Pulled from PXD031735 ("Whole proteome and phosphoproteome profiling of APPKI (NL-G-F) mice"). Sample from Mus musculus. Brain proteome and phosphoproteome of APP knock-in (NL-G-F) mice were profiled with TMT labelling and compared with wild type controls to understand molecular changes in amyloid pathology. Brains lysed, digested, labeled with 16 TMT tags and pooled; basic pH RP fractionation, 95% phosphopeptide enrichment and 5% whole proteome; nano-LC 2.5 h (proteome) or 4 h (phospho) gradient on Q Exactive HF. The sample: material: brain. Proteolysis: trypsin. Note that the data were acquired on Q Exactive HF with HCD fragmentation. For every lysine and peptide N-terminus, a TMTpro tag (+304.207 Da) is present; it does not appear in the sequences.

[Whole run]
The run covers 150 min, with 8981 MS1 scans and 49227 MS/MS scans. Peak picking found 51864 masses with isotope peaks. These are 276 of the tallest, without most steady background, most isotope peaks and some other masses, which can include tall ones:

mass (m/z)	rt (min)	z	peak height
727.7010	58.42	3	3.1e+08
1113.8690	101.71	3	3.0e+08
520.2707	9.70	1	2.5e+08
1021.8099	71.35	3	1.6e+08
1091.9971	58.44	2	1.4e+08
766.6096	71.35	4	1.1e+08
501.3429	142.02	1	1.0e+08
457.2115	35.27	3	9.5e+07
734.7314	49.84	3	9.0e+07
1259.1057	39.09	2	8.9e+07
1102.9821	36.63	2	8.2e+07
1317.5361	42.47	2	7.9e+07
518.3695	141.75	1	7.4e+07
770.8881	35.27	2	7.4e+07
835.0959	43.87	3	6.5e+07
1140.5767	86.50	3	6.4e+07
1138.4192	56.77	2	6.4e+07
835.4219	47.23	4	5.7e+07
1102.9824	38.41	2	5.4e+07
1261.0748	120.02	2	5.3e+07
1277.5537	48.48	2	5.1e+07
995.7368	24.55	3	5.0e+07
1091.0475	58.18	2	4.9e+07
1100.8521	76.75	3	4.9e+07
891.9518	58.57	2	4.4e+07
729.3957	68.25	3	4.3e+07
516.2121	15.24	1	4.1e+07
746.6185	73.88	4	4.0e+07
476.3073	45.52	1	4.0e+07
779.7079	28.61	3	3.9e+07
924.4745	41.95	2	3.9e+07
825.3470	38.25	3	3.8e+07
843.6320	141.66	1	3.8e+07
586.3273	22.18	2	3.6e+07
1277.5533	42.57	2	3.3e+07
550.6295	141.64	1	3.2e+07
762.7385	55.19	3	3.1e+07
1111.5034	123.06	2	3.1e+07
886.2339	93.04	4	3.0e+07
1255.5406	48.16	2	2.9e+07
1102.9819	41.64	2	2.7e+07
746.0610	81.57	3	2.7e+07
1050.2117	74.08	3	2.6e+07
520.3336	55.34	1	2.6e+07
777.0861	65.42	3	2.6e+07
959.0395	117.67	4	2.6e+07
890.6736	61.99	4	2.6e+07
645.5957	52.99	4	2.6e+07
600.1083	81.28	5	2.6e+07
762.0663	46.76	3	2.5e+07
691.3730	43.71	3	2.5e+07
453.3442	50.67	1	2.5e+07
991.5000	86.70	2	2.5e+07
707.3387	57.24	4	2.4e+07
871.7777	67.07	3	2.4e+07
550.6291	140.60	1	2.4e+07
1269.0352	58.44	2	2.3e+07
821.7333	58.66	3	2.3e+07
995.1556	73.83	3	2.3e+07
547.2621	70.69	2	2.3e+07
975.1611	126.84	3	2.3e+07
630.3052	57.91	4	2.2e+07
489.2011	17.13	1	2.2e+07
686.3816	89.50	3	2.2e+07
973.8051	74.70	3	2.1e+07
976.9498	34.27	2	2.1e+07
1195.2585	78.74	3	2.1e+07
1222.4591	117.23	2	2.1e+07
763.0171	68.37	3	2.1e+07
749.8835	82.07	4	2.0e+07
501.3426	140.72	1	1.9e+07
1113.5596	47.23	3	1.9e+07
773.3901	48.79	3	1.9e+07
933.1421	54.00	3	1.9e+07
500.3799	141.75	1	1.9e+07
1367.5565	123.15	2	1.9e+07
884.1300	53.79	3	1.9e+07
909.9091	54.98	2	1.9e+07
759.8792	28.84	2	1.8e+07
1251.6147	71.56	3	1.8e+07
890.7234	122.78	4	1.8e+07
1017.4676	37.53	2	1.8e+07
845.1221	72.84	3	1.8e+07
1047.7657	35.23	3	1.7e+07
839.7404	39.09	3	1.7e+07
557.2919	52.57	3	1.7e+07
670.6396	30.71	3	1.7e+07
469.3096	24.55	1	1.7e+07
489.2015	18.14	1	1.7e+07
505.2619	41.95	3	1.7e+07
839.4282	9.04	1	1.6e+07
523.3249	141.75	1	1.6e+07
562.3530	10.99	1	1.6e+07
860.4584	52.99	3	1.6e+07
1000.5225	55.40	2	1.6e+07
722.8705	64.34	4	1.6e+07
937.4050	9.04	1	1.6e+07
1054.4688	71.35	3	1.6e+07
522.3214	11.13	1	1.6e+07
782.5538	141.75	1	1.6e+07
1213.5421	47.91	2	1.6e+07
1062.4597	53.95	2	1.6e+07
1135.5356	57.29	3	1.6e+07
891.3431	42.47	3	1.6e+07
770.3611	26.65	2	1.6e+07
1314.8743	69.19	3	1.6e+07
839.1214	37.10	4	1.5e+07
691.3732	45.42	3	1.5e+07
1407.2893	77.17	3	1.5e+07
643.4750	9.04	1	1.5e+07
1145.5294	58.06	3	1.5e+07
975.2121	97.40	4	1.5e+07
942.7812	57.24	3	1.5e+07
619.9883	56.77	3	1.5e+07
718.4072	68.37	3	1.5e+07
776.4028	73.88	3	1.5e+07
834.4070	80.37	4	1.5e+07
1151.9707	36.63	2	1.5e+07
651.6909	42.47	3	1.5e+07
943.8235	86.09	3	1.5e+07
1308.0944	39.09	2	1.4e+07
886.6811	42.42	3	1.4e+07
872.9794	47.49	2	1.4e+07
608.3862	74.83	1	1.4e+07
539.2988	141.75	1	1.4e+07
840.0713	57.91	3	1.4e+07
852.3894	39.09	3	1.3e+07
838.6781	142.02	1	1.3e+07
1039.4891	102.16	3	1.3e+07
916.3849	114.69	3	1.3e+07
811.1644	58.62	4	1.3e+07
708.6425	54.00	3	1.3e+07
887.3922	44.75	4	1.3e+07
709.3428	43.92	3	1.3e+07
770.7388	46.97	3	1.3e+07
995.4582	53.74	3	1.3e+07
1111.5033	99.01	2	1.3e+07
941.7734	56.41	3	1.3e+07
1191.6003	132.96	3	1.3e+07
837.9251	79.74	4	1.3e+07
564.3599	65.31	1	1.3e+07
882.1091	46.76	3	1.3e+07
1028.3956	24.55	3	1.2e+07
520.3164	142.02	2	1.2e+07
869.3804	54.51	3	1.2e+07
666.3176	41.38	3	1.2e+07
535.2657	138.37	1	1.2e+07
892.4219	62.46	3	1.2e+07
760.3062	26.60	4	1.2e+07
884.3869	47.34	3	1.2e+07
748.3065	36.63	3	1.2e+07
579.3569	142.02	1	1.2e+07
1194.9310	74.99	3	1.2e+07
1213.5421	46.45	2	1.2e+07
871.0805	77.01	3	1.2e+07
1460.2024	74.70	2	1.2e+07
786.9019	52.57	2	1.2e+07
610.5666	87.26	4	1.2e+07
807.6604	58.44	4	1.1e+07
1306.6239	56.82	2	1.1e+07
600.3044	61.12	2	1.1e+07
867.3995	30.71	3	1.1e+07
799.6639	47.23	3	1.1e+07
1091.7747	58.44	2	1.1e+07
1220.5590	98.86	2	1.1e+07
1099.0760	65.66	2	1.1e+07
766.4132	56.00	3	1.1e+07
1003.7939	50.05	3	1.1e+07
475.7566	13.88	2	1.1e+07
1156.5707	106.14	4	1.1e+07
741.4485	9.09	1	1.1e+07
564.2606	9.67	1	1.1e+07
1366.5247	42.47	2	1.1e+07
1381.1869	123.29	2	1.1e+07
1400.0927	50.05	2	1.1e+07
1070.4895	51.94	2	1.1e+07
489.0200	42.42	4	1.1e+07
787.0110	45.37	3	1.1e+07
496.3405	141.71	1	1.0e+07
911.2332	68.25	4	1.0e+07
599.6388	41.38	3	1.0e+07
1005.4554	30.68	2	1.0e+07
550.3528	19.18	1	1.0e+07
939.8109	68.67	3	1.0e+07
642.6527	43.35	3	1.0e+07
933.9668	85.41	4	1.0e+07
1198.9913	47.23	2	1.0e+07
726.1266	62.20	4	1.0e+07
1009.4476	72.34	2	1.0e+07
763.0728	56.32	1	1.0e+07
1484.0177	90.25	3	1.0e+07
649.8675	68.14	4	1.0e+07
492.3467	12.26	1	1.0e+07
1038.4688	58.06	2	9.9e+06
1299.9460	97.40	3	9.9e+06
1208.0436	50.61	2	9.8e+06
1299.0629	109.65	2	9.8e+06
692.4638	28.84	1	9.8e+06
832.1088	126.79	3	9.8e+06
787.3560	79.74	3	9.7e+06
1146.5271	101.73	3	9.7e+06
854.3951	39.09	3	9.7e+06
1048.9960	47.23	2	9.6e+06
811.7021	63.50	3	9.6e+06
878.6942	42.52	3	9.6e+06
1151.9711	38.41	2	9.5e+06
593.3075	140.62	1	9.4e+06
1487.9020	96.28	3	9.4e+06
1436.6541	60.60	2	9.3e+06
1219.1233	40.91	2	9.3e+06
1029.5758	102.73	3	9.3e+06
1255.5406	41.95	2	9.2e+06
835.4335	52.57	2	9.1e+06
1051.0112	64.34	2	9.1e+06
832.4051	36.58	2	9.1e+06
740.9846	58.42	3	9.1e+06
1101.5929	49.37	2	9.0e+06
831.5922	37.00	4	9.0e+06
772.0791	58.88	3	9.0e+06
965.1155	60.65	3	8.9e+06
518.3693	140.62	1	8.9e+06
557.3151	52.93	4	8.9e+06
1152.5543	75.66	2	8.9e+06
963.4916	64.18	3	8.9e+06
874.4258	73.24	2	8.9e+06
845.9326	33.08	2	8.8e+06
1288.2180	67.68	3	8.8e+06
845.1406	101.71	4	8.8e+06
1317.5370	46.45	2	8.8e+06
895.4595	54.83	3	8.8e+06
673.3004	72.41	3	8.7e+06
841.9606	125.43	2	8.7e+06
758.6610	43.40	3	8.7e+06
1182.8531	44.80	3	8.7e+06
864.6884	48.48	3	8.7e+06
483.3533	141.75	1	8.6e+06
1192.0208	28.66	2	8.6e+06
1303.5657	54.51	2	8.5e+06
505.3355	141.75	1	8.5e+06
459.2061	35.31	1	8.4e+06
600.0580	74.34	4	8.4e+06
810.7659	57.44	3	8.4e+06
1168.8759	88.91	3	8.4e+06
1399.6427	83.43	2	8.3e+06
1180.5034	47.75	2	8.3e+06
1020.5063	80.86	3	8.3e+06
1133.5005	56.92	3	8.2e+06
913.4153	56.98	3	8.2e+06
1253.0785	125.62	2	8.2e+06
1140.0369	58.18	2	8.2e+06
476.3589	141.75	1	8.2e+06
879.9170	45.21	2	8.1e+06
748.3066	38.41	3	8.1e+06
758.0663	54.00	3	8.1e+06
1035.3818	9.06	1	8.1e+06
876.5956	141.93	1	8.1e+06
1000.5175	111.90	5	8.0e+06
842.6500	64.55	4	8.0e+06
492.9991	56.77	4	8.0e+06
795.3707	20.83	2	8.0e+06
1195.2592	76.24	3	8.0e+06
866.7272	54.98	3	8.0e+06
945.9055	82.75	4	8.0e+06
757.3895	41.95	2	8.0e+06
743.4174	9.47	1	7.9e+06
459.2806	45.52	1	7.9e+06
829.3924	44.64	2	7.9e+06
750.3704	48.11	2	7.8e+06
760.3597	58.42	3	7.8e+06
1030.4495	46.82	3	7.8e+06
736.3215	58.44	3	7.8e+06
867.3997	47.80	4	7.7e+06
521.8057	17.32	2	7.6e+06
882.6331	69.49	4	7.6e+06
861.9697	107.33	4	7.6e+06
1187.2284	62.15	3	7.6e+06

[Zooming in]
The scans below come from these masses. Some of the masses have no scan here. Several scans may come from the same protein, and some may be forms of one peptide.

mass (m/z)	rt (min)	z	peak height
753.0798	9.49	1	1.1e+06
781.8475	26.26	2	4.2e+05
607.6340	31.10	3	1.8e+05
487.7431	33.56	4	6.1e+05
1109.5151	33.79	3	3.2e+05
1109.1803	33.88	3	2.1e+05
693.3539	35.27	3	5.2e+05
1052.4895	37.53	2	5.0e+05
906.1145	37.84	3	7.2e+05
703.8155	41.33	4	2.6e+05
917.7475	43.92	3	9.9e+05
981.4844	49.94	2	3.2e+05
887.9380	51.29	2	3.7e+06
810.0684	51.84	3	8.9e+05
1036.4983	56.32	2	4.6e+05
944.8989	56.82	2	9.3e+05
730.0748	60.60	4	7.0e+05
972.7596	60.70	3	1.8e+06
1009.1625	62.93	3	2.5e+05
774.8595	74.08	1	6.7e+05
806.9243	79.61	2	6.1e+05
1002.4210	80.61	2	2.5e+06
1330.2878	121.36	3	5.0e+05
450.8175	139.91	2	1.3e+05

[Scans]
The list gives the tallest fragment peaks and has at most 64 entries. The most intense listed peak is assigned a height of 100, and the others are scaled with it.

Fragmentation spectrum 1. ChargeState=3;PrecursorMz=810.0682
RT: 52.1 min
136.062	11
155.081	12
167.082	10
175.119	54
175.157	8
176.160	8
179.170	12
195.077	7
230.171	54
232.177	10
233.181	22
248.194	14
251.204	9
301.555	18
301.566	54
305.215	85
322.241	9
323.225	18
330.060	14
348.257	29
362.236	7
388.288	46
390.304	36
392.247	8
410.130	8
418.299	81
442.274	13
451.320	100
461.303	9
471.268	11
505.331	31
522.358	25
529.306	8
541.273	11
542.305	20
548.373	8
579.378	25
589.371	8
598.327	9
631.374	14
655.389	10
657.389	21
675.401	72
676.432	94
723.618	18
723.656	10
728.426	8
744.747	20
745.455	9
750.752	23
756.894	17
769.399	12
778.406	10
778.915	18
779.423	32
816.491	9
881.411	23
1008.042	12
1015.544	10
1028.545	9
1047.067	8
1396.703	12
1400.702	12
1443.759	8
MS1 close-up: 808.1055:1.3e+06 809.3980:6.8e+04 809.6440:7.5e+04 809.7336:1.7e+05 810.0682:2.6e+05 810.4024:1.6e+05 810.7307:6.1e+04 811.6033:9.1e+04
Peak annotations:
451.320 → y(1) +K
522.358 → y(2) +A
579.378 → y(3) +G
676.432 → y(4) +P
418.299 → b(1) +L
505.331 → b(2) +S
745.455 → y(5)-H3PO4
816.491 → y(6)-H3PO4
778.915 → y(13)-H3PO4 2+
675.401 → b(4)-H3PO4
390.304 → a(1)
541.273 → internal PATRD
305.215 → cleaved tag
779.423 → y(13)-H3PO4 2+ iso1
Possible peptides: {"LSTS[Phospho]PATRDEAAS[Phospho]PGAK with an M+1 precursor": "fair, 70%", "LST[Phospho]SPATRDEAAS[Phospho]PGAK with an M+1 precursor": "speculative, 10%", "other": "speculative, 20%"}
From: Transcription factor 20 (Tcf20, Q9EPQ8), if the peptide is right

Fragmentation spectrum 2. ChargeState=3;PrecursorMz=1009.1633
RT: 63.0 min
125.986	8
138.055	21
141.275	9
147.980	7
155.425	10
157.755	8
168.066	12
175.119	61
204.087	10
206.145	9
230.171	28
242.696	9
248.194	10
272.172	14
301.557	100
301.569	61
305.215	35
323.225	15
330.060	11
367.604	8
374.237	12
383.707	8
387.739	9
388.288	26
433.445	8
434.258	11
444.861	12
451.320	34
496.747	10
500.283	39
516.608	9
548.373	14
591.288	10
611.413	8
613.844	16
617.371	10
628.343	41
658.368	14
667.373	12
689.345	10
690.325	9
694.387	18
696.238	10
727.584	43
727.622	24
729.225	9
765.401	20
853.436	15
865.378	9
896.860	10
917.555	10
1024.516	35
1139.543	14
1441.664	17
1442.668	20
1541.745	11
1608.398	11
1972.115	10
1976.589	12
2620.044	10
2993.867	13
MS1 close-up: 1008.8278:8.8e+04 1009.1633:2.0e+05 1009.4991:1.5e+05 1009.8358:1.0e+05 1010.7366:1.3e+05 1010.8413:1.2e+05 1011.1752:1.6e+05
Peak annotations:
175.119 → y(1) +R
500.283 → y(4) +PLD
628.343 → y(6) +GA
765.401 → y(7) +H
1024.516 → y(10) +TAS
1139.543 → y(11) +D
1441.664 → y(14) +SSQ
617.371 → b(3)-H3PO4
658.368 → b(10)-H3PO4 2+
305.215 → cleaved tag
1442.668 → y(14) iso1
Possible peptides: {"S[Phospho]RSQTPLSTAAVSSQDTASHGAPLDR with an M+1 precursor": "tentative, 55%", "SRSQT[Phospho]PLSTAAVSSQDTASHGAPLDR with an M+1 precursor": "speculative, 20%", "SRS[Phospho]QTPLSTAAVSSQDTASHGAPLDR with an M+1 precursor": "speculative, 15%", "other": "speculative, 10%"}
From: Regulating synaptic membrane exocytosis 1 (Rims1, F6VBV0)

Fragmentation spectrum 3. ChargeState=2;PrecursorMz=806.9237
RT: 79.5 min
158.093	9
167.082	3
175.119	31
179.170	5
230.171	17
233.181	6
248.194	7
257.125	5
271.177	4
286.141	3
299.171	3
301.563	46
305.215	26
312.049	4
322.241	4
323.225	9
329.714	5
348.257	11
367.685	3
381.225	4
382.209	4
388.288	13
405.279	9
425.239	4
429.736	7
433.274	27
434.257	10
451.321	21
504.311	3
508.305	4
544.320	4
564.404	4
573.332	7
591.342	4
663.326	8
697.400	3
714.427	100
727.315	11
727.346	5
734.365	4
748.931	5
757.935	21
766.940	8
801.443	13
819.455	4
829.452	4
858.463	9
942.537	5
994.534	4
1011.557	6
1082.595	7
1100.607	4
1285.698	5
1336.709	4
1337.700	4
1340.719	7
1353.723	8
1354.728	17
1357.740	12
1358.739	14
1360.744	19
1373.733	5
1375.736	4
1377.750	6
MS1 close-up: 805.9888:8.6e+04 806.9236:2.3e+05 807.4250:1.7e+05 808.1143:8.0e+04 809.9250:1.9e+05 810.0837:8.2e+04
Peak annotations:
175.119 → y(1) +R
544.320 → y(4) +QQL
714.427 → y(6) +GL
829.452 → y(7) +D
942.537 → y(8) +L
433.274 → b(1) +Q
504.311 → b(2) +A
158.093 → y(1)-NH3
271.177 → y(2)-NH3
697.400 → y(6)-NH3
1011.557 → y(9)-H3PO4
1082.595 → y(10)-H3PO4
573.332 → b(3)-H3PO4
801.443 → b(5)-H3PO4
858.463 → b(6)-H3PO4
405.279 → a(1)
757.935 → p-H3PO4 2+
257.125 → internal QQ
286.141 → internal LDG
299.171 → internal GLQ
305.215 → cleaved tag
Possible peptides: {"QAS[Phospho]LDGLQQLR": "firm, 99%"}
From: TBC1 domain family member 25 (Tbc1d25, A1A5B6)

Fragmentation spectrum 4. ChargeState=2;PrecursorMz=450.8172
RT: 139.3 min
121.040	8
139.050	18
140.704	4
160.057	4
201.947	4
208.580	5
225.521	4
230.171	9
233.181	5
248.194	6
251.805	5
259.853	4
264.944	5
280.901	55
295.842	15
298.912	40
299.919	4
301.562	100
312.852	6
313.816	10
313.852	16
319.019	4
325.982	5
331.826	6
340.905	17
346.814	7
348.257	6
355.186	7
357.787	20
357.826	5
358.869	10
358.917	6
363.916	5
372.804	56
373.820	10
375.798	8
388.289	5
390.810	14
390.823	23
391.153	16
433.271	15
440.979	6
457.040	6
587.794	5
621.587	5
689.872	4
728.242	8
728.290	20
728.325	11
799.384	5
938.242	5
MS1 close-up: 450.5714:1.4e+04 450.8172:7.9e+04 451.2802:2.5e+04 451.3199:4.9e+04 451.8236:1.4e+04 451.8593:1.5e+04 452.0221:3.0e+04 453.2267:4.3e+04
Peak annotations: none made
Possible peptides: no confident match

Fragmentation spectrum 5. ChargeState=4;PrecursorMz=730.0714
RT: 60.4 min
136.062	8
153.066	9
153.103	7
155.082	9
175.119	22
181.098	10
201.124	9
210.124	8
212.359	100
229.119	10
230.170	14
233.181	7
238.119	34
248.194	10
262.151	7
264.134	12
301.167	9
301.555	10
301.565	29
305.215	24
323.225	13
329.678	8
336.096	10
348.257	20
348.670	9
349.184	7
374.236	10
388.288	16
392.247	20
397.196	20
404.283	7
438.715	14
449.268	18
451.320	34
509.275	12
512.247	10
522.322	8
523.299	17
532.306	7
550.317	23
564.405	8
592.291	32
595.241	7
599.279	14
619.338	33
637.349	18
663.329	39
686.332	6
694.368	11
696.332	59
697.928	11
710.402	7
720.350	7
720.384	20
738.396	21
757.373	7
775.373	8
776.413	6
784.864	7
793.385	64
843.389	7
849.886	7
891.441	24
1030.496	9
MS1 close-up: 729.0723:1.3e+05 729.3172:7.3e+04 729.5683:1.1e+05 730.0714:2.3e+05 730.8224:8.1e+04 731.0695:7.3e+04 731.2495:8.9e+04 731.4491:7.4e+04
Peak annotations:
175.119 → y(1) +R
523.299 → y(5)
262.151 → y(5) 2+
592.291 → b(3) +DGD
663.329 → b(4) +A
776.413 → b(5) +L
891.441 → b(6) +D
392.247 → a(1)
449.268 → a(2)
305.215 → cleaved tag
Possible peptides: {"DGDALDLEES[Phospho]S[Phospho]SSEHAERPPGPR with an M+2 precursor": "speculative, 10%", "DGDALDLEES[Phospho]SSS[Phospho]EHAERPPGPR with an M+2 precursor": "speculative, 10%", "DGDALDLEESSS[Phospho]S[Phospho]EHAERPPGPR with an M+2 precursor": "speculative, 10%", "DGDALDLEES[Phospho]SS[Phospho]SEHAERPPGPR with an M+2 precursor": "speculative, 10%", "other": "tentative, 60%"}
From: Alpha-2A adrenergic receptor (Adra2a, Q01338), if the peptide is right

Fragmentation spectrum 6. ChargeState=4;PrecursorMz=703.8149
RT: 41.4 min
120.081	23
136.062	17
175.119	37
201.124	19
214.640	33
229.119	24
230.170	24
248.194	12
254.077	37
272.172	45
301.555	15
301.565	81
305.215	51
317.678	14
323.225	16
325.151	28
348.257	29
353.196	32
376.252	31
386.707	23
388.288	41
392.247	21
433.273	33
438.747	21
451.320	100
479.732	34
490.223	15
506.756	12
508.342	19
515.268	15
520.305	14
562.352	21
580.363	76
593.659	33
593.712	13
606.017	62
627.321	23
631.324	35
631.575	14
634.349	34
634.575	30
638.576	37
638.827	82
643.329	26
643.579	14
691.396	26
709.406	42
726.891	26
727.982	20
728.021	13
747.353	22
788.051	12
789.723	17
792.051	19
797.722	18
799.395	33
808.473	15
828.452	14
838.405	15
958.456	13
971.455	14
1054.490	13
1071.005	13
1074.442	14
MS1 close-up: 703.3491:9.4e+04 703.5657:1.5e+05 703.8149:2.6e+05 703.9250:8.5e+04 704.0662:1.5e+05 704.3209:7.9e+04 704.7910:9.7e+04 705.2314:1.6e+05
Peak annotations:
175.119 → y(1) +R
272.172 → y(2) +P
214.640 → y(3) 2+ +R
386.707 → y(6) 2+ +QSE
376.252 → b(1) +A
627.321 → y(5)-NH3
971.455 → y(8)-NH3
438.747 → b(6)-H3PO4 2+
348.257 → a(1)
120.081 → F immonium
305.215 → cleaved tag
Possible peptides: {"ASS[Phospho]TSRLSS[Phospho]TSFM[Oxidation]SEQSERPR with an M+1 precursor": "speculative, 10%", "ASS[Phospho]TSRLSSTS[Phospho]FM[Oxidation]SEQSERPR with an M+1 precursor": "speculative, 10%", "AS[Phospho]STSRLSS[Phospho]TSFM[Oxidation]SEQSERPR with an M+1 precursor": "speculative, 10%", "ASS[Phospho]TSRLS[Phospho]STSFM[Oxidation]SEQSERPR with an M+1 precursor": "speculative, 10%", "other": "tentative, 60%"}
From: Regulating synaptic membrane exocytosis 1 (Rims1, F6VBV0), if the peptide is right

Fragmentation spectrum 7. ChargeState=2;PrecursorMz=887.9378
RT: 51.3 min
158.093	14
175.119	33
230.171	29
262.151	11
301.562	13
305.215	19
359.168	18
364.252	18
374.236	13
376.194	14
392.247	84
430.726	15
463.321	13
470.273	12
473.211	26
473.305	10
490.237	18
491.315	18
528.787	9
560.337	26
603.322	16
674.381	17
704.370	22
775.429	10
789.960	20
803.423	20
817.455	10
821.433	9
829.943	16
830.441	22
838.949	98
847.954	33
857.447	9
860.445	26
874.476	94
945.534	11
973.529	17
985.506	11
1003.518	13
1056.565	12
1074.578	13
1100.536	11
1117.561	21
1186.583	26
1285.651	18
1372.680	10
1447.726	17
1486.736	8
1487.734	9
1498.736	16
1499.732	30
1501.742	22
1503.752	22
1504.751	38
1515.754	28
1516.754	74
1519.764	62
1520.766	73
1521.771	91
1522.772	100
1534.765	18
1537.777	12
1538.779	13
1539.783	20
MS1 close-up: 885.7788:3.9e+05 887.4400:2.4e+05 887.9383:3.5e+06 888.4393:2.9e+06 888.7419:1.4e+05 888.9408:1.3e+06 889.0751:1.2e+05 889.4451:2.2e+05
Peak annotations:
175.119 → y(1) +R
262.151 → y(2) +S
376.194 → y(3) +N
490.237 → y(4) +N
603.322 → y(5) +L
704.370 → y(6) +T
817.455 → y(7) +L
874.476 → y(8) +G
1003.518 → y(9) +E
1117.561 → y(10) +N
392.247 → b(1) +S
491.315 → b(2) +V
158.093 → y(1)-NH3
359.168 → y(3)-NH3
473.211 → y(4)-NH3
857.447 → y(8)-NH3
985.506 → y(9)-H2O
1100.536 → y(10)-NH3
1186.583 → y(11)-H3PO4
473.305 → b(2)-H2O
560.337 → b(3)-H3PO4
674.381 → b(4)-H3PO4
803.423 → b(5)-H3PO4
860.445 → b(6)-H3PO4
973.529 → b(7)-H3PO4
1074.578 → b(8)-H3PO4
364.252 → a(1)
463.321 → a(2)
838.949 → p-H3PO4 2+
305.215 → cleaved tag
Possible peptides: {"SVS[Phospho]NEGLTLNNSR": "firm, 99%"}
From: Calmodulin-regulated spectrin-associated protein 2 (Camsap2, Q8C1B1)

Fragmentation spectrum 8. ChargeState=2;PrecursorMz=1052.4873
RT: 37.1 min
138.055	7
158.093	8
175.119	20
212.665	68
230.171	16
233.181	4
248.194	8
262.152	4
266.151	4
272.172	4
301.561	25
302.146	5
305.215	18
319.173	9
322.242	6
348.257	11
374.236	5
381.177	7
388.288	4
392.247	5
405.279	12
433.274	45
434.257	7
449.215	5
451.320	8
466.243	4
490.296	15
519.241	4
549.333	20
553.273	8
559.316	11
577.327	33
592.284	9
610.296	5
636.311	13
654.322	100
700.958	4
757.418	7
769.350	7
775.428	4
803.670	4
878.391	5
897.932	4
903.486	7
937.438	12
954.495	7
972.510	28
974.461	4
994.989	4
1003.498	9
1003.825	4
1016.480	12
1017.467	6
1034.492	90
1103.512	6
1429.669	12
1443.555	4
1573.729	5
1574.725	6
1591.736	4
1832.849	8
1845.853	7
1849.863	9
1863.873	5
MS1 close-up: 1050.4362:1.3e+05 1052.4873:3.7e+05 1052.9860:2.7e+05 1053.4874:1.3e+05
Peak annotations:
175.119 → y(1) +R
262.152 → y(2) +S
319.173 → y(3) +G
466.243 → y(4) +F
553.273 → y(5) +S
654.322 → y(6) +T
769.350 → y(7) +D
937.438 → y(9) +PA
1034.492 → y(10) +P
433.274 → b(1) +Q
490.296 → b(2) +G
577.327 → b(3) +S
775.428 → b(5) +PT
903.486 → b(6) +Q
158.093 → y(1)-NH3
302.146 → y(3)-NH3
449.215 → y(4)-NH3
636.311 → y(6)-H2O
1016.480 → y(10)-H2O
1017.467 → y(10)-NH3
1103.512 → y(11)-H3PO4
1429.669 → y(14)-H3PO4
1573.729 → y(16)-H3PO4
559.316 → b(3)-H2O
757.418 → b(5)-H2O
972.510 → b(7)-H3PO4
405.279 → a(1)
549.333 → a(3)
1003.498 → p-H3PO4 2+
266.151 → internal PPA
381.177 → internal PPAD
305.215 → cleaved tag
1574.725 → y(16)-H3PO4 iso1
Possible peptides: {"QGSPTQS[Phospho]PPADTSFGSR": "firm, 99%"}
From: Regulating synaptic membrane exocytosis 1 (Rims1, F6VBV0)

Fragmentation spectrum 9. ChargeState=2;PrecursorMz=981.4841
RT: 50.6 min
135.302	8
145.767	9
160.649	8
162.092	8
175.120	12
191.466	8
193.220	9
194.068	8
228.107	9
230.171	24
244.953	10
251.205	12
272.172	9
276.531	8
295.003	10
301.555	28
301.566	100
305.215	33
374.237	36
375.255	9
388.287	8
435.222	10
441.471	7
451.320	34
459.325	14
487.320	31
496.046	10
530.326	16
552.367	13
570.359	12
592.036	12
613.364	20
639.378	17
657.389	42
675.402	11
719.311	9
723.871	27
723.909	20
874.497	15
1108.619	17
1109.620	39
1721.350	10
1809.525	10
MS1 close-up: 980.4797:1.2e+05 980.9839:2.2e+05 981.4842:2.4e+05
Peak annotations: none made
Possible peptides: none found

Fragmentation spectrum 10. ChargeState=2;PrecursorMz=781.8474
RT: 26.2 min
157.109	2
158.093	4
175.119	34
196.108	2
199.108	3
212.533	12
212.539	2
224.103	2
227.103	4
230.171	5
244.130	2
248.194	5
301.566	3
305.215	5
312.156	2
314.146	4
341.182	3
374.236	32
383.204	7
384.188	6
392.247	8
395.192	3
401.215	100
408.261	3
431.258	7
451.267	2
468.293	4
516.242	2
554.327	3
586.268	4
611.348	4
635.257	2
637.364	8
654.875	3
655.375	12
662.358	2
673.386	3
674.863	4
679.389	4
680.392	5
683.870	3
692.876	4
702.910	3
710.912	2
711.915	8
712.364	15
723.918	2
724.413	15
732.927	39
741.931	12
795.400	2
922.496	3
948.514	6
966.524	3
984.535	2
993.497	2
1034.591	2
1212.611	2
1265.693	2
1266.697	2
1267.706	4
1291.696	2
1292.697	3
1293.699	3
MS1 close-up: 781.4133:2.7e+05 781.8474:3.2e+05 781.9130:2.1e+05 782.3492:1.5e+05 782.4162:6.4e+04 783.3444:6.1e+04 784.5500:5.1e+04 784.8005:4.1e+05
Peak annotations:
175.119 → y(1) +R
401.215 → y(3) +PE
516.242 → y(4) +D
712.364 → y(6) +PV
157.109 → y(1)-H2O
158.093 → y(1)-NH3
383.204 → y(3)-H2O
384.188 → y(3)-NH3
795.400 → y(7)-H3PO4
993.497 → y(9)-H3PO4
312.156 → internal PVD
305.215 → cleaved tag
Possible peptides: {"S[Phospho]PTT[Phospho]PVDPER": "good, 90%", "SPT[Phospho]T[Phospho]PVDPER": "speculative, 5%"}
From: Calmodulin-regulated spectrin-associated protein 2 (Camsap2, Q8C1B1)

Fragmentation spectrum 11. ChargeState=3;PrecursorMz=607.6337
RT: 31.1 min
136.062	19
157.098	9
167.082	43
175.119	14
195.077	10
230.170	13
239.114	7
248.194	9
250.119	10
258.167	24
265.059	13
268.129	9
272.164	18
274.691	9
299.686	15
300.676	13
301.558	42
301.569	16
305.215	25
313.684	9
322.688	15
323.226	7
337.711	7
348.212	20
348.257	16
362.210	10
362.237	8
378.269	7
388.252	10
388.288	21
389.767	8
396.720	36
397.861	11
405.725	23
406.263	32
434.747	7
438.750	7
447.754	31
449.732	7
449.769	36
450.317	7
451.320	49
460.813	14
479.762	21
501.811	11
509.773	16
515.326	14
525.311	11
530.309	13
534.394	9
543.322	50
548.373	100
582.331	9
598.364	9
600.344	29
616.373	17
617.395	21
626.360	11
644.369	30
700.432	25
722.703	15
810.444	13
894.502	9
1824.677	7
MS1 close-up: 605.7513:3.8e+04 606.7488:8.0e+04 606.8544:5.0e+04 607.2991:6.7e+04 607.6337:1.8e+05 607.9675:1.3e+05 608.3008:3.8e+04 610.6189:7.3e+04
Peak annotations:
451.320 → y(1) +K
548.373 → y(2) +P
274.691 → y(2) 2+
406.263 → b(1) +T
543.322 → b(2) +H
272.164 → b(2) 2+
644.369 → b(3) +T
322.688 → b(3) 2+
617.395 → y(3)-H3PO4
525.311 → b(2)-H2O
626.360 → b(3)-H2O
313.684 → b(3)-H2O 2+
362.210 → b(4)-H2O 2+
810.444 → b(5)-H3PO4
405.725 → b(5)-H3PO4 2+
378.269 → a(1)
515.326 → a(2)
616.373 → a(3)
305.215 → cleaved tag
Possible peptides: {"THTPS[Phospho]PTS[Phospho]PK": "good, 85%", "THT[Phospho]PSPTS[Phospho]PK": "speculative, 10%"}
From: Adenylyl cyclase-associated protein 2 (Cap2, Q9CYT6)

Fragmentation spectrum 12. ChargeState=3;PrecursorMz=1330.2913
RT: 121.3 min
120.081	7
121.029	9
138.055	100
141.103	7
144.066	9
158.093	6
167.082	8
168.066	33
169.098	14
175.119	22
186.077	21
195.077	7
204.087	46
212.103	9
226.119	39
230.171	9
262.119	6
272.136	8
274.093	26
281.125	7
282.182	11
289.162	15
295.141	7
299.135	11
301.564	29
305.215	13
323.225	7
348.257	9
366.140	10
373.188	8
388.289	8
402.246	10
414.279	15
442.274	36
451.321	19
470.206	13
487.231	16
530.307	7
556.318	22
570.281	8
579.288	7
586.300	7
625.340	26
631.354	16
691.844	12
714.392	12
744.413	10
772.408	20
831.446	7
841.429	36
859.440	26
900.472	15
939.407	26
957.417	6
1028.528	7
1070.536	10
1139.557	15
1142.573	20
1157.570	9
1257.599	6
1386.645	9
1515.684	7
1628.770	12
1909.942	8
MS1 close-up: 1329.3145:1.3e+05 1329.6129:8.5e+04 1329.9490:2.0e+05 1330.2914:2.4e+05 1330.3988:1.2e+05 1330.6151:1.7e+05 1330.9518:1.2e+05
Peak annotations:
175.119 → y(1) +R
289.162 → y(2) +N
402.246 → y(3) +I
530.307 → y(4) +Q
631.354 → y(5) +T
442.274 → b(1) +H
556.318 → b(2) +N
957.417 → b(5) +S[Phospho]FS
158.093 → y(1)-NH3
272.136 → y(2)-NH3
714.392 → y(6)-CH4SO
900.472 → y(7)-CH4SO
1028.528 → y(8)-CH4SO
1142.573 → y(9)-CH4SO
1257.599 → y(10)-CH4SO
1386.645 → y(11)-CH4SO
1515.684 → y(12)-CH4SO
1628.770 → y(13)-CH4SO
1909.942 → y(16)-CH4SO
625.340 → b(3)-H3PO4
772.408 → b(4)-H3PO4
859.440 → b(5)-H3PO4
939.407 → b(5)-H2O
470.206 → b(5)-H2O 2+
1070.536 → b(7)-H3PO4
1157.570 → b(8)-H3PO4
579.288 → b(8)-H3PO4 2+
691.844 → b(10)-H3PO4 2+
414.279 → a(1)
281.125 → internal SPN-H2O
282.182 → internal PAL
299.135 → internal SPN
373.188 → internal PQF
487.231 → internal PQFN
586.300 → internal PQFNV
120.081 → F immonium
305.215 → cleaved tag
Possible peptides: {"HNS[Phospho]FSPNSPQFNVSSPALLEEDNQWM[Oxidation]TQINR with an M+1 precursor": "tentative, 60%", "HNSFS[Phospho]PNSPQFNVSSPALLEEDNQWM[Oxidation]TQINR with an M+1 precursor": "speculative, 25%", "other": "speculative, 15%"}
From: N-terminal EF-hand calcium-binding protein 1 (Necab1, Q8BG18)

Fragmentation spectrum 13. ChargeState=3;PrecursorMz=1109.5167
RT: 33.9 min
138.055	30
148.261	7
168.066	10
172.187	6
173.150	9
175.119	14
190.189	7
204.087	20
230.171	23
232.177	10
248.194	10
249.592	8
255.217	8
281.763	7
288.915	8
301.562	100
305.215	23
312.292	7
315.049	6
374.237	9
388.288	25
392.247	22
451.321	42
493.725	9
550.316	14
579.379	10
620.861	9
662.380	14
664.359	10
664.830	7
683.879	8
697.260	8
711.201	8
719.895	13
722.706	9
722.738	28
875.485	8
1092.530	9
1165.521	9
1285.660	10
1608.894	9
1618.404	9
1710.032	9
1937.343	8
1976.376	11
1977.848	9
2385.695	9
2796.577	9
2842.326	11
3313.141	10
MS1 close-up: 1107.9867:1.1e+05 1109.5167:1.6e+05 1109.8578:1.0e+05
Peak annotations:
451.321 → y(1) +K
579.379 → y(2) +Q
392.247 → b(1) +S
550.316 → b(3) +AS
664.359 → b(4) +N
620.861 → b(7) 2+ +GSK
662.380 → b(8)-H3PO4 2+
719.895 → b(9)-H3PO4 2+
305.215 → cleaved tag
Possible peptides: {"SASNGSKT[Phospho]DT[Phospho]EEEEEQQQQK with an M+1 precursor": "fair, 80%", "SASNGS[Phospho]KTDT[Phospho]EEEEEQQQQK with an M+1 precursor": "speculative, 5%"}
From: Transcription factor 20 (Tcf20, Q9EPQ8)

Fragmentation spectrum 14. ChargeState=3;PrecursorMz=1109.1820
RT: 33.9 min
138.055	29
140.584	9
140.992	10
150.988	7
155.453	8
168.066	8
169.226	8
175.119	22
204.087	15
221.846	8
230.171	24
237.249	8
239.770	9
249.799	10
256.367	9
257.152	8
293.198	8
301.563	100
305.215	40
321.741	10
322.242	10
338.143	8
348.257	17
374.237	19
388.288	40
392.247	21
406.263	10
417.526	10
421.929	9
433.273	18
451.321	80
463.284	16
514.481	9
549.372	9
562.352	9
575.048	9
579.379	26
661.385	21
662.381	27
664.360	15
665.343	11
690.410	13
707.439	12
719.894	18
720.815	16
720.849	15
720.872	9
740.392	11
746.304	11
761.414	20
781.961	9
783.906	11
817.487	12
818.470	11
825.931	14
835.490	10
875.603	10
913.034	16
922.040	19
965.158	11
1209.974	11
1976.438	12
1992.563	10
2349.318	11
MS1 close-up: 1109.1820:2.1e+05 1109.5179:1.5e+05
Peak annotations:
451.321 → y(1) +K
579.379 → y(2) +Q
707.439 → y(3) +Q
835.490 → y(4) +Q
392.247 → b(1) +S
463.284 → b(2) +A
664.360 → b(4) +SN
562.352 → y(2)-NH3
690.410 → y(3)-NH3
817.487 → y(4)-H2O
818.470 → y(4)-NH3
662.381 → b(8)-H3PO4 2+
719.894 → b(9)-H3PO4 2+
305.215 → cleaved tag
Possible peptides: {"SASNGSKT[Phospho]DT[Phospho]EEEEEQQQQK": "tentative, 50%", "SASNGS[Phospho]KTDT[Phospho]EEEEEQQQQK": "speculative, 35%"}
From: Transcription factor 20 (Tcf20, Q9EPQ8)

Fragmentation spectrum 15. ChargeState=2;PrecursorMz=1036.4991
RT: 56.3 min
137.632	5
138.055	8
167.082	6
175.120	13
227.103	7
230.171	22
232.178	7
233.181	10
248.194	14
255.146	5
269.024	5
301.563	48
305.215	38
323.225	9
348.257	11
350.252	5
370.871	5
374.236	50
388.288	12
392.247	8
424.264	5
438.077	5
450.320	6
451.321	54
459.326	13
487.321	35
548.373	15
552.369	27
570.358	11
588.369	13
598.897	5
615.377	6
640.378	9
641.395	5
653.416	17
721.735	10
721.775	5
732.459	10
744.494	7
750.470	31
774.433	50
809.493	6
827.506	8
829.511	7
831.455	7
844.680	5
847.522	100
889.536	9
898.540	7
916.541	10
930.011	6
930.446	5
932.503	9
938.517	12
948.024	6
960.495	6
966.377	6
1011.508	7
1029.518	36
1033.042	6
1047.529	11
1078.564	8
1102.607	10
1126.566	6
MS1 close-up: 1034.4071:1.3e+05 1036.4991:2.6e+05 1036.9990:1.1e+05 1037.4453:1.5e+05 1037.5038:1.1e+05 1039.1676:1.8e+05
Peak annotations:
451.321 → y(1) +K
552.369 → y(2) +T
653.416 → y(3) +T
750.470 → y(4) +P
847.522 → y(5) +P
732.459 → y(4)-H2O
829.511 → y(5)-H2O
916.541 → y(6)-H3PO4
1102.607 → y(8)-H3PO4
487.321 → b(2)-H3PO4
588.369 → b(3)-H3PO4
774.433 → b(5)-H3PO4
831.455 → b(6)-H3PO4
960.495 → b(7)-H3PO4
305.215 → cleaved tag
Possible peptides: {"S[Phospho]ITADGES[Phospho]PPTTK": "good, 85%", "SIT[Phospho]ADGES[Phospho]PPTTK": "speculative, 10%"}
From: Voltage-dependent L-type calcium channel subunit alpha-1C (Cacna1c, Q01815)

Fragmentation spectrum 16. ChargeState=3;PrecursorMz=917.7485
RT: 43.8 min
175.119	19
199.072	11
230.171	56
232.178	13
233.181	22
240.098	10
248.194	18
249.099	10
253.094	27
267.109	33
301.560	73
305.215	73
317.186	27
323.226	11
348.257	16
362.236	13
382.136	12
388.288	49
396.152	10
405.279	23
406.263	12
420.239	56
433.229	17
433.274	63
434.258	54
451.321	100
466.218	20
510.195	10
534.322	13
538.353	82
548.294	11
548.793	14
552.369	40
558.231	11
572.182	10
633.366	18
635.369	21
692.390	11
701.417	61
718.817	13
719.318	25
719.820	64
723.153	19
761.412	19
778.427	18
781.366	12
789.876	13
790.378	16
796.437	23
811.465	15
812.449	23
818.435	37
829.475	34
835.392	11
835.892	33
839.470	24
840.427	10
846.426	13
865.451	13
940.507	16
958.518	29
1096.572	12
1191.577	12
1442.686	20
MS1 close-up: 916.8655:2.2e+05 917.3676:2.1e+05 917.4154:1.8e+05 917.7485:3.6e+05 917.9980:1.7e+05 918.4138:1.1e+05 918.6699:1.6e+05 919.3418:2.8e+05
Peak annotations:
451.321 → y(1) +K
538.353 → y(2) +S
701.417 → y(3) +Y
829.475 → y(4) +Q
958.518 → y(5) +E
548.294 → y(6) 2+ +H
433.274 → b(1) +Q
534.322 → b(2) +T
635.369 → b(3) +T
692.390 → b(4) +G
811.465 → y(4)-H2O
812.449 → y(4)-NH3
940.507 → y(5)-H2O
761.412 → b(5)-H3PO4
818.435 → b(6)-H3PO4
405.279 → a(1)
382.136 → internal DHE
510.195 → internal DHEQ
558.231 → internal HEQY
305.215 → cleaved tag
548.793 → y(6) 2+ iso1
Possible peptides: {"QTTGS[Phospho]GSS[Phospho]QELDHEQYSK with an M+1 precursor": "tentative, 50%", "QTTGS[Phospho]GS[Phospho]SQELDHEQYSK with an M+1 precursor": "tentative, 40%", "QTTGSGS[Phospho]S[Phospho]QELDHEQYSK with an M+1 precursor": "speculative, 10%"}
From: Regulating synaptic membrane exocytosis 1 (Rims1, F6VBV0)

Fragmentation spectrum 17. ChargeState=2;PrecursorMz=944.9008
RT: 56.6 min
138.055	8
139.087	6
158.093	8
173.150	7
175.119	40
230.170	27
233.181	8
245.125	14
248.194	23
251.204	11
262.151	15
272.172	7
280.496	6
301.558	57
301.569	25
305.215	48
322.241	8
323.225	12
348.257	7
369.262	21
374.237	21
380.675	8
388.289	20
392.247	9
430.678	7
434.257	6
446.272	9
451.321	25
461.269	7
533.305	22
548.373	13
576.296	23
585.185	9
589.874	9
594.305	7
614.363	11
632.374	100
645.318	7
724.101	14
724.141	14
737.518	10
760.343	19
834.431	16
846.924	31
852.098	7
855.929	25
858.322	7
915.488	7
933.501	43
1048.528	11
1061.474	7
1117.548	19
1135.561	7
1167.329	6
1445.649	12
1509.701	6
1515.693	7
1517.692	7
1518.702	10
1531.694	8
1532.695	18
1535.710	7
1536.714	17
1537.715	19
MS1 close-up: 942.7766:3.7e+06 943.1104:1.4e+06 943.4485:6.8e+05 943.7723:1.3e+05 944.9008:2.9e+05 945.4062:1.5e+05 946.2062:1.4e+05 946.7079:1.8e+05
Peak annotations:
175.119 → y(1) +R
262.151 → y(2) +S
446.272 → y(4) +AI
533.305 → y(5) +S
632.374 → y(6) +V
834.431 → y(8) +SD
933.501 → y(9) +V
1048.528 → y(10) +D
392.247 → b(1) +S
158.093 → y(1)-NH3
245.125 → y(2)-NH3
614.363 → y(6)-H2O
915.488 → y(9)-H2O
1117.548 → y(11)-H3PO4
461.269 → b(2)-H3PO4
576.296 → b(3)-H3PO4
858.322 → b(5)-H3PO4
305.215 → cleaved tag
Possible peptides: {"SS[Phospho]DS[Phospho]DVSDVSAISR": "good, 90%", "S[Phospho]SDS[Phospho]DVSDVSAISR": "speculative, 10%"}
From: Regulating synaptic membrane exocytosis 1 (Rims1, F6VBV0)

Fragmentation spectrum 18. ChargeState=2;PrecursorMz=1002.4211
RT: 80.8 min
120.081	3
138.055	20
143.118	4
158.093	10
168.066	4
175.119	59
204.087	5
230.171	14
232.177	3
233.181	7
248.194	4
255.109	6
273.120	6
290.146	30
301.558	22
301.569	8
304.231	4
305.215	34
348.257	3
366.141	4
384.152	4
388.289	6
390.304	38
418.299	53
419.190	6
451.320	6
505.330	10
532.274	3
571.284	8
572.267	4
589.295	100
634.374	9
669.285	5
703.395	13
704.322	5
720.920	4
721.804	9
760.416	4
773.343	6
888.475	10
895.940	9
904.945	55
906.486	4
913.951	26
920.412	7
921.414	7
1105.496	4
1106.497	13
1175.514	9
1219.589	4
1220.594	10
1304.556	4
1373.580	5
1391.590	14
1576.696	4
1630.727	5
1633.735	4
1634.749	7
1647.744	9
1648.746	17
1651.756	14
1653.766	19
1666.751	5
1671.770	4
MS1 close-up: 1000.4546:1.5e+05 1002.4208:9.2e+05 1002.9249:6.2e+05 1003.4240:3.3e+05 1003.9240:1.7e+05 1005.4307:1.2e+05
Peak annotations:
175.119 → y(1) +R
290.146 → y(2) +D
419.190 → y(3) +E
532.274 → y(4) +L
589.295 → y(5) +G
704.322 → y(6) +D
418.299 → b(1) +I
505.330 → b(2) +S
634.374 → b(3) +E
158.093 → y(1)-NH3
273.120 → y(2)-NH3
571.284 → y(5)-H2O
572.267 → y(5)-NH3
773.343 → y(7)-H3PO4
920.412 → y(8)-H3PO4
1105.496 → y(10)-H3PO4
703.395 → b(4)-H3PO4
760.416 → b(5)-H3PO4
888.475 → b(6)-H3PO4
390.304 → a(1)
120.081 → F immonium
305.215 → cleaved tag
921.414 → y(8)-H3PO4 iso1
Possible peptides: {"ISES[Phospho]GQFS[Phospho]DGLEDR": "firm, 99%"}
From: Transmembrane protein 163 (Tmem163, Q8C996)

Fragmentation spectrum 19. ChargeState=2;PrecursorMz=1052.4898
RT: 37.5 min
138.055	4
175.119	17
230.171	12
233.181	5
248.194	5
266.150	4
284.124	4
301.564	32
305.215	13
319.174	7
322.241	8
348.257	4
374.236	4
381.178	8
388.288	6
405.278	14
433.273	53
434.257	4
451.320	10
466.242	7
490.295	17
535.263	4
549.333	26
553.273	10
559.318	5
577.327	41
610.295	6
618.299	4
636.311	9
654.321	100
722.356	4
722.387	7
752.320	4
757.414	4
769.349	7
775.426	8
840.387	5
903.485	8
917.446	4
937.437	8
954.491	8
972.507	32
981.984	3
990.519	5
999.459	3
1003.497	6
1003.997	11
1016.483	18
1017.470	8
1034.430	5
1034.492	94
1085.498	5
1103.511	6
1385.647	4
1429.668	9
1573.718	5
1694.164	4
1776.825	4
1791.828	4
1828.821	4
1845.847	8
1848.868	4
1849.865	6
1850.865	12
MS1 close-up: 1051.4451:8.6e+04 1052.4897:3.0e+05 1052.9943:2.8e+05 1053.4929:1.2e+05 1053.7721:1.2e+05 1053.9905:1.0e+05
Same precursor as scan 8 and at about the same time. Shared peaks include that scan's y(1), y(3), y(4), y(5), y(6), y(7), y(9) and y(10).
Peak annotations:
175.119 → y(1) +R
319.174 → y(3) +GS
466.242 → y(4) +F
553.273 → y(5) +S
654.321 → y(6) +T
769.349 → y(7) +D
840.387 → y(8) +A
937.437 → y(9) +P
1034.492 → y(10) +P
433.273 → b(1) +Q
490.295 → b(2) +G
577.327 → b(3) +S
775.426 → b(5) +PT
903.485 → b(6) +Q
535.263 → y(5)-H2O
636.311 → y(6)-H2O
752.320 → y(7)-NH3
1016.483 → y(10)-H2O
1017.470 → y(10)-NH3
1103.511 → y(11)-H3PO4
1429.668 → y(14)-H3PO4
1573.718 → y(16)-H3PO4
559.318 → b(3)-H2O
757.414 → b(5)-H2O
972.507 → b(7)-H3PO4
405.278 → a(1)
549.333 → a(3)
1003.497 → p-H3PO4 2+
266.150 → internal PPA
284.124 → internal PAD
381.178 → internal PPAD
305.215 → cleaved tag
1003.997 → p-H3PO4 2+ iso1
Possible peptides: {"QGSPTQS[Phospho]PPADTSFGSR": "firm, 99%"}
From: Regulating synaptic membrane exocytosis 1 (Rims1, F6VBV0)

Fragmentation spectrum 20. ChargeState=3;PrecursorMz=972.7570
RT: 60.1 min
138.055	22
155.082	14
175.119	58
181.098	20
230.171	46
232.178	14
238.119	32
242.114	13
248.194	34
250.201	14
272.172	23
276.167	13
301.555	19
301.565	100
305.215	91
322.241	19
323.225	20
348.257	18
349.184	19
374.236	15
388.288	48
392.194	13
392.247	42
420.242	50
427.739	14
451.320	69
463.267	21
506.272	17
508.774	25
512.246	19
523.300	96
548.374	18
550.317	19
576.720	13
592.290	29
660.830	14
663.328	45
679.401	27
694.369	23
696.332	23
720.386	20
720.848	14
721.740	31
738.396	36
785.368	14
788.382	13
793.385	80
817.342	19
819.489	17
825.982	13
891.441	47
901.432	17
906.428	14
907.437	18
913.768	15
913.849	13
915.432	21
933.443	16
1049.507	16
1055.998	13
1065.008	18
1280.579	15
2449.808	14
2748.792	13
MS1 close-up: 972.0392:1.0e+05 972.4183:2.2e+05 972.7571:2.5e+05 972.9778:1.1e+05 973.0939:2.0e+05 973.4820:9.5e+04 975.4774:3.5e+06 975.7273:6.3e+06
Peak annotations:
175.119 → y(1) +R
272.172 → y(2) +P
523.300 → y(5) +PPG
679.401 → y(6) +R
508.774 → y(9) 2+ +HAE
420.242 → b(1) +D
592.290 → b(3) +GD
663.328 → b(4) +A
891.441 → b(6) +LD
506.272 → y(5)-NH3
392.247 → a(1)
305.215 → cleaved tag
Possible peptides: {"DGDALDLEES[Phospho]S[Phospho]SSEHAERPPGPR with an M+1 precursor": "speculative, 15%", "DGDALDLEES[Phospho]SSS[Phospho]EHAERPPGPR with an M+1 precursor": "speculative, 15%", "DGDALDLEES[Phospho]SS[Phospho]SEHAERPPGPR with an M+1 precursor": "speculative, 15%", "DGDALDLEESSS[Phospho]S[Phospho]EHAERPPGPR with an M+1 precursor": "speculative, 15%", "other": "tentative, 40%"}
From: Alpha-2A adrenergic receptor (Adra2a, Q01338), if the peptide is right

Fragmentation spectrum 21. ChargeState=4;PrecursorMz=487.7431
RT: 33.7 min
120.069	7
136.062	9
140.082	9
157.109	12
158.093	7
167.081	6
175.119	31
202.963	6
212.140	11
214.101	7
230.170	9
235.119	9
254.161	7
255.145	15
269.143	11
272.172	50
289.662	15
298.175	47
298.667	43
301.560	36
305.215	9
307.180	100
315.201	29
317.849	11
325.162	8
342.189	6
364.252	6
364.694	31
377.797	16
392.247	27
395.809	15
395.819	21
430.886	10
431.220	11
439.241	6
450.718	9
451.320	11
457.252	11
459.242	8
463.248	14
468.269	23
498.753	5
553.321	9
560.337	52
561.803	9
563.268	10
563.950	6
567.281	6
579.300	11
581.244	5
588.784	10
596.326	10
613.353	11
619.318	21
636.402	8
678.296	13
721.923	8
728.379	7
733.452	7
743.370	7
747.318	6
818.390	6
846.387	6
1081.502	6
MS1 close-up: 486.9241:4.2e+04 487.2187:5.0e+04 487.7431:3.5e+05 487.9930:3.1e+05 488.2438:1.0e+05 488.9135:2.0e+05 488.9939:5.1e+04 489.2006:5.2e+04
Peak annotations:
175.119 → y(1) +R
272.172 → y(2) +P
613.353 → y(5) +QGR
307.180 → y(5) 2+
728.379 → y(6) +D
364.694 → y(6) 2+
450.718 → y(8) 2+ +GD
430.886 → y(11) 3+ +PHR
392.247 → b(1) +S
157.109 → y(1)-H2O
158.093 → y(1)-NH3
254.161 → y(2)-H2O
255.145 → y(2)-NH3
468.269 → y(4)-NH3
596.326 → y(5)-NH3
298.667 → y(5)-NH3 2+
588.784 → y(10)-NH3 2+
560.337 → b(3)-H3PO4
561.803 → b(8)-H3PO4 2+
619.318 → b(9)-H3PO4 2+
364.252 → a(1)
463.248 → p-H3PO4 4+
235.119 → internal PH
342.189 → internal QGR
439.241 → internal QGRP
563.268 → internal PHRGD
678.296 → internal PHRGDD
305.215 → cleaved tag
431.220 → y(11) 3+ iso1
Possible peptides: {"SVS[Phospho]PHRGDDQGRPR": "firm, 98%"}
From: Regulating synaptic membrane exocytosis 1 (Rims1, F6VBV0)

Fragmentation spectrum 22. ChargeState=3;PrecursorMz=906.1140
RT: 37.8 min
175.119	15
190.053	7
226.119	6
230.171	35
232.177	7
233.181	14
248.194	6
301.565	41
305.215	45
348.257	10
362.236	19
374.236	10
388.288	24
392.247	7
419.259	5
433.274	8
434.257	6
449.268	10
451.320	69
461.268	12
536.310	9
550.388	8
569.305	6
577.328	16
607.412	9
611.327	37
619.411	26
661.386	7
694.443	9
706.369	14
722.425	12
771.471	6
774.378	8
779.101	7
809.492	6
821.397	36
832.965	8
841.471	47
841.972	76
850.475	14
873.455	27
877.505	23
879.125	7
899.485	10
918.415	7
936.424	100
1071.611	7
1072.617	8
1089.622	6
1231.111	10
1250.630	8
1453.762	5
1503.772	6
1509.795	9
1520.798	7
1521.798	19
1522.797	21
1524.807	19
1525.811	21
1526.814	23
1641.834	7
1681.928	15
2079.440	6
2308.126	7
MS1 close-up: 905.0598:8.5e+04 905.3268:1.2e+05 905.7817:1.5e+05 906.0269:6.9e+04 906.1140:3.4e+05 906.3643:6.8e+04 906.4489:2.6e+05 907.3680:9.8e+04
Peak annotations:
451.320 → y(1) +K
550.388 → y(2) +V
607.412 → y(3) +G
694.443 → y(4) +S
1453.762 → y(10)
362.236 → b(1) +G
449.268 → b(2) +S
577.328 → b(3) +Q
706.369 → b(4) +E
821.397 → b(5) +D
936.424 → b(6) +D
877.505 → y(6)-H3PO4
1071.611 → y(8)-H3PO4
536.310 → y(8)-H3PO4 2+
1681.928 → y(14)-H3PO4
841.471 → y(14)-H3PO4 2+
918.415 → b(6)-H2O
611.327 → internal PAASQR
305.215 → cleaved tag
841.972 → y(14)-H3PO4 2+ iso1
1072.617 → y(8)-H3PO4 iso1
Possible peptides: {"GSQEDDPAASQRPPS[Phospho]NSGVK with an M+1 precursor": "fair, 70%", "GSQEDDPAAS[Phospho]QRPPSNSGVK with an M+1 precursor": "speculative, 15%", "GSQEDDPAASQRPPSNS[Phospho]GVK with an M+1 precursor": "speculative, 10%"}
From: Transcription factor 20 (Tcf20, Q9EPQ8)

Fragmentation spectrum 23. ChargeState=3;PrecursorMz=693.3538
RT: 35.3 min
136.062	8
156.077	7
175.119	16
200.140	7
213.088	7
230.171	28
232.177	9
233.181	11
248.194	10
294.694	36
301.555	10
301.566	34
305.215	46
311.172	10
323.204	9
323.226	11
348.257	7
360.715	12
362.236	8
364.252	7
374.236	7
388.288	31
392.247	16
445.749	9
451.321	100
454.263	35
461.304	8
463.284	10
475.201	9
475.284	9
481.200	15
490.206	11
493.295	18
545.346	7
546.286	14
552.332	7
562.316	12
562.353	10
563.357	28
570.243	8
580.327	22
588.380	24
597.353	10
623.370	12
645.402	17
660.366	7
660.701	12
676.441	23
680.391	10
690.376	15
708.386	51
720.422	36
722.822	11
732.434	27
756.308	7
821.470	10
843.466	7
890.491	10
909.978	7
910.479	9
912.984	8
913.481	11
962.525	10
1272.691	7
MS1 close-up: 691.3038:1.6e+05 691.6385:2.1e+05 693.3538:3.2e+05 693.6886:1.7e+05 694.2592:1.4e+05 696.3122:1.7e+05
Peak annotations:
451.321 → y(1) +K
588.380 → y(2) +H
294.694 → y(2) 2+
645.402 → y(3) +G
323.204 → y(3) 2+
732.434 → y(4) +S
962.525 → y(6) +TE
392.247 → b(1) +S
493.295 → b(2) +T
580.327 → b(3) +S
708.386 → b(4) +Q
821.470 → b(5) +L
843.466 → y(5)-H2O
1272.691 → y(9)-H3PO4
475.284 → b(2)-H2O
562.316 → b(3)-H2O
690.376 → b(4)-H2O
890.491 → b(6)-H3PO4
364.252 → a(1)
552.332 → a(3)
680.391 → a(4)
305.215 → cleaved tag
Possible peptides: {"STSQLS[Phospho]QTESGHK": "firm, 98%"}
From: Regulating synaptic membrane exocytosis 1 (Rims1, F6VBV0)

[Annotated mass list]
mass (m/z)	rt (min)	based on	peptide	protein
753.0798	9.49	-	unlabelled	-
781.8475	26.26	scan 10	S[Phospho]PTT[Phospho]PVDPER (site uncertain)	Camsap2
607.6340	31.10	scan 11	THTPS[Phospho]PTS[Phospho]PK (site uncertain)	Cap2
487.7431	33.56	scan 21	SVS[Phospho]PHRGDDQGRPR	Rims1
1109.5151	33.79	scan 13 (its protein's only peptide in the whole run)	SASNGSKT[Phospho]DT[Phospho]EEEEEQQQQK with an M+1 precursor (site uncertain)	Tcf20 (rests on one peptide)
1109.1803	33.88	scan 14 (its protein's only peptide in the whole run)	SASNGSKT[Phospho]DT[Phospho]EEEEEQQQQK (site uncertain)	Tcf20 (rests on one peptide)
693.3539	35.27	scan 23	STSQLS[Phospho]QTESGHK	Rims1
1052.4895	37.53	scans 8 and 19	QGSPTQS[Phospho]PPADTSFGSR	Rims1
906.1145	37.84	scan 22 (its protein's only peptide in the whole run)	GSQEDDPAASQRPPS[Phospho]NSGVK with an M+1 precursor (site uncertain)	Tcf20 (rests on one peptide)
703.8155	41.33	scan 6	ASS[Phospho]TSRLSS[Phospho]TSFM[Oxidation]SEQSERPR with an M+1 precursor (only a guess)	Rims1, if the peptide is right
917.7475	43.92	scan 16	QTTGS[Phospho]GSS[Phospho]QELDHEQYSK with an M+1 precursor (site uncertain)	Rims1
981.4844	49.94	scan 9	unlabelled	-
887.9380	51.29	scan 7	SVS[Phospho]NEGLTLNNSR	Camsap2
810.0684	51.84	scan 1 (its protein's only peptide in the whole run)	LSTS[Phospho]PATRDEAAS[Phospho]PGAK with an M+1 precursor (uncertain)	Tcf20, if the peptide is right (rests on one peptide)
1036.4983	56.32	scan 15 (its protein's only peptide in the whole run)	S[Phospho]ITADGES[Phospho]PPTTK (site uncertain)	Cacna1c (rests on one peptide)
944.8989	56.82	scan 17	SS[Phospho]DS[Phospho]DVSDVSAISR (site uncertain)	Rims1
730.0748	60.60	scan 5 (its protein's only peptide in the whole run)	DGDALDLEES[Phospho]S[Phospho]SSEHAERPPGPR with an M+2 precursor (only a guess)	Adra2a, if the peptide is right (rests on one peptide)
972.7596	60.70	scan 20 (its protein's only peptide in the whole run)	DGDALDLEES[Phospho]S[Phospho]SSEHAERPPGPR with an M+1 precursor (only a guess)	Adra2a, if the peptide is right (rests on one peptide)
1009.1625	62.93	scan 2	S[Phospho]RSQTPLSTAAVSSQDTASHGAPLDR with an M+1 precursor (site uncertain)	Rims1
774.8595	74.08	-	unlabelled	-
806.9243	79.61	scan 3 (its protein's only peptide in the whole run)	QAS[Phospho]LDGLQQLR	Tbc1d25 (rests on one peptide)
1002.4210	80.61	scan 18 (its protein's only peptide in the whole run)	ISES[Phospho]GQFS[Phospho]DGLEDR	Tmem163 (rests on one peptide)
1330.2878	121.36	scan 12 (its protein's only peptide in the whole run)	HNS[Phospho]FSPNSPQFNVSSPALLEEDNQWM[Oxidation]TQINR with an M+1 precursor (site uncertain)	Necab1 (rests on one peptide)
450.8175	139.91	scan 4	unlabelled	-

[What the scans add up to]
- Scans 2, 8, 16, 17, 19, 21 and 23: 6 peptides of Regulating synaptic membrane exocytosis 1 (Rims1, F6VBV0). These scans cover residues 239-264, 966-979, 1224-1240, 1278-1295, 1313-1326 and 1422-1434 of its 1666 residues. Scan 6 may belong here too.
- Scans 7 and 10: 2 peptides of Calmodulin-regulated spectrin-associated protein 2 (Camsap2, Q8C1B1). These scans cover residues 437-449 and 836-845 of its 1461 residues.
- Scans 13, 14 and 22: 2 peptides of Transcription factor 20 (Tcf20, Q9EPQ8). These scans cover residues 655-674 and 1783-1802 of its 1987 residues. Scan 1 may belong here too.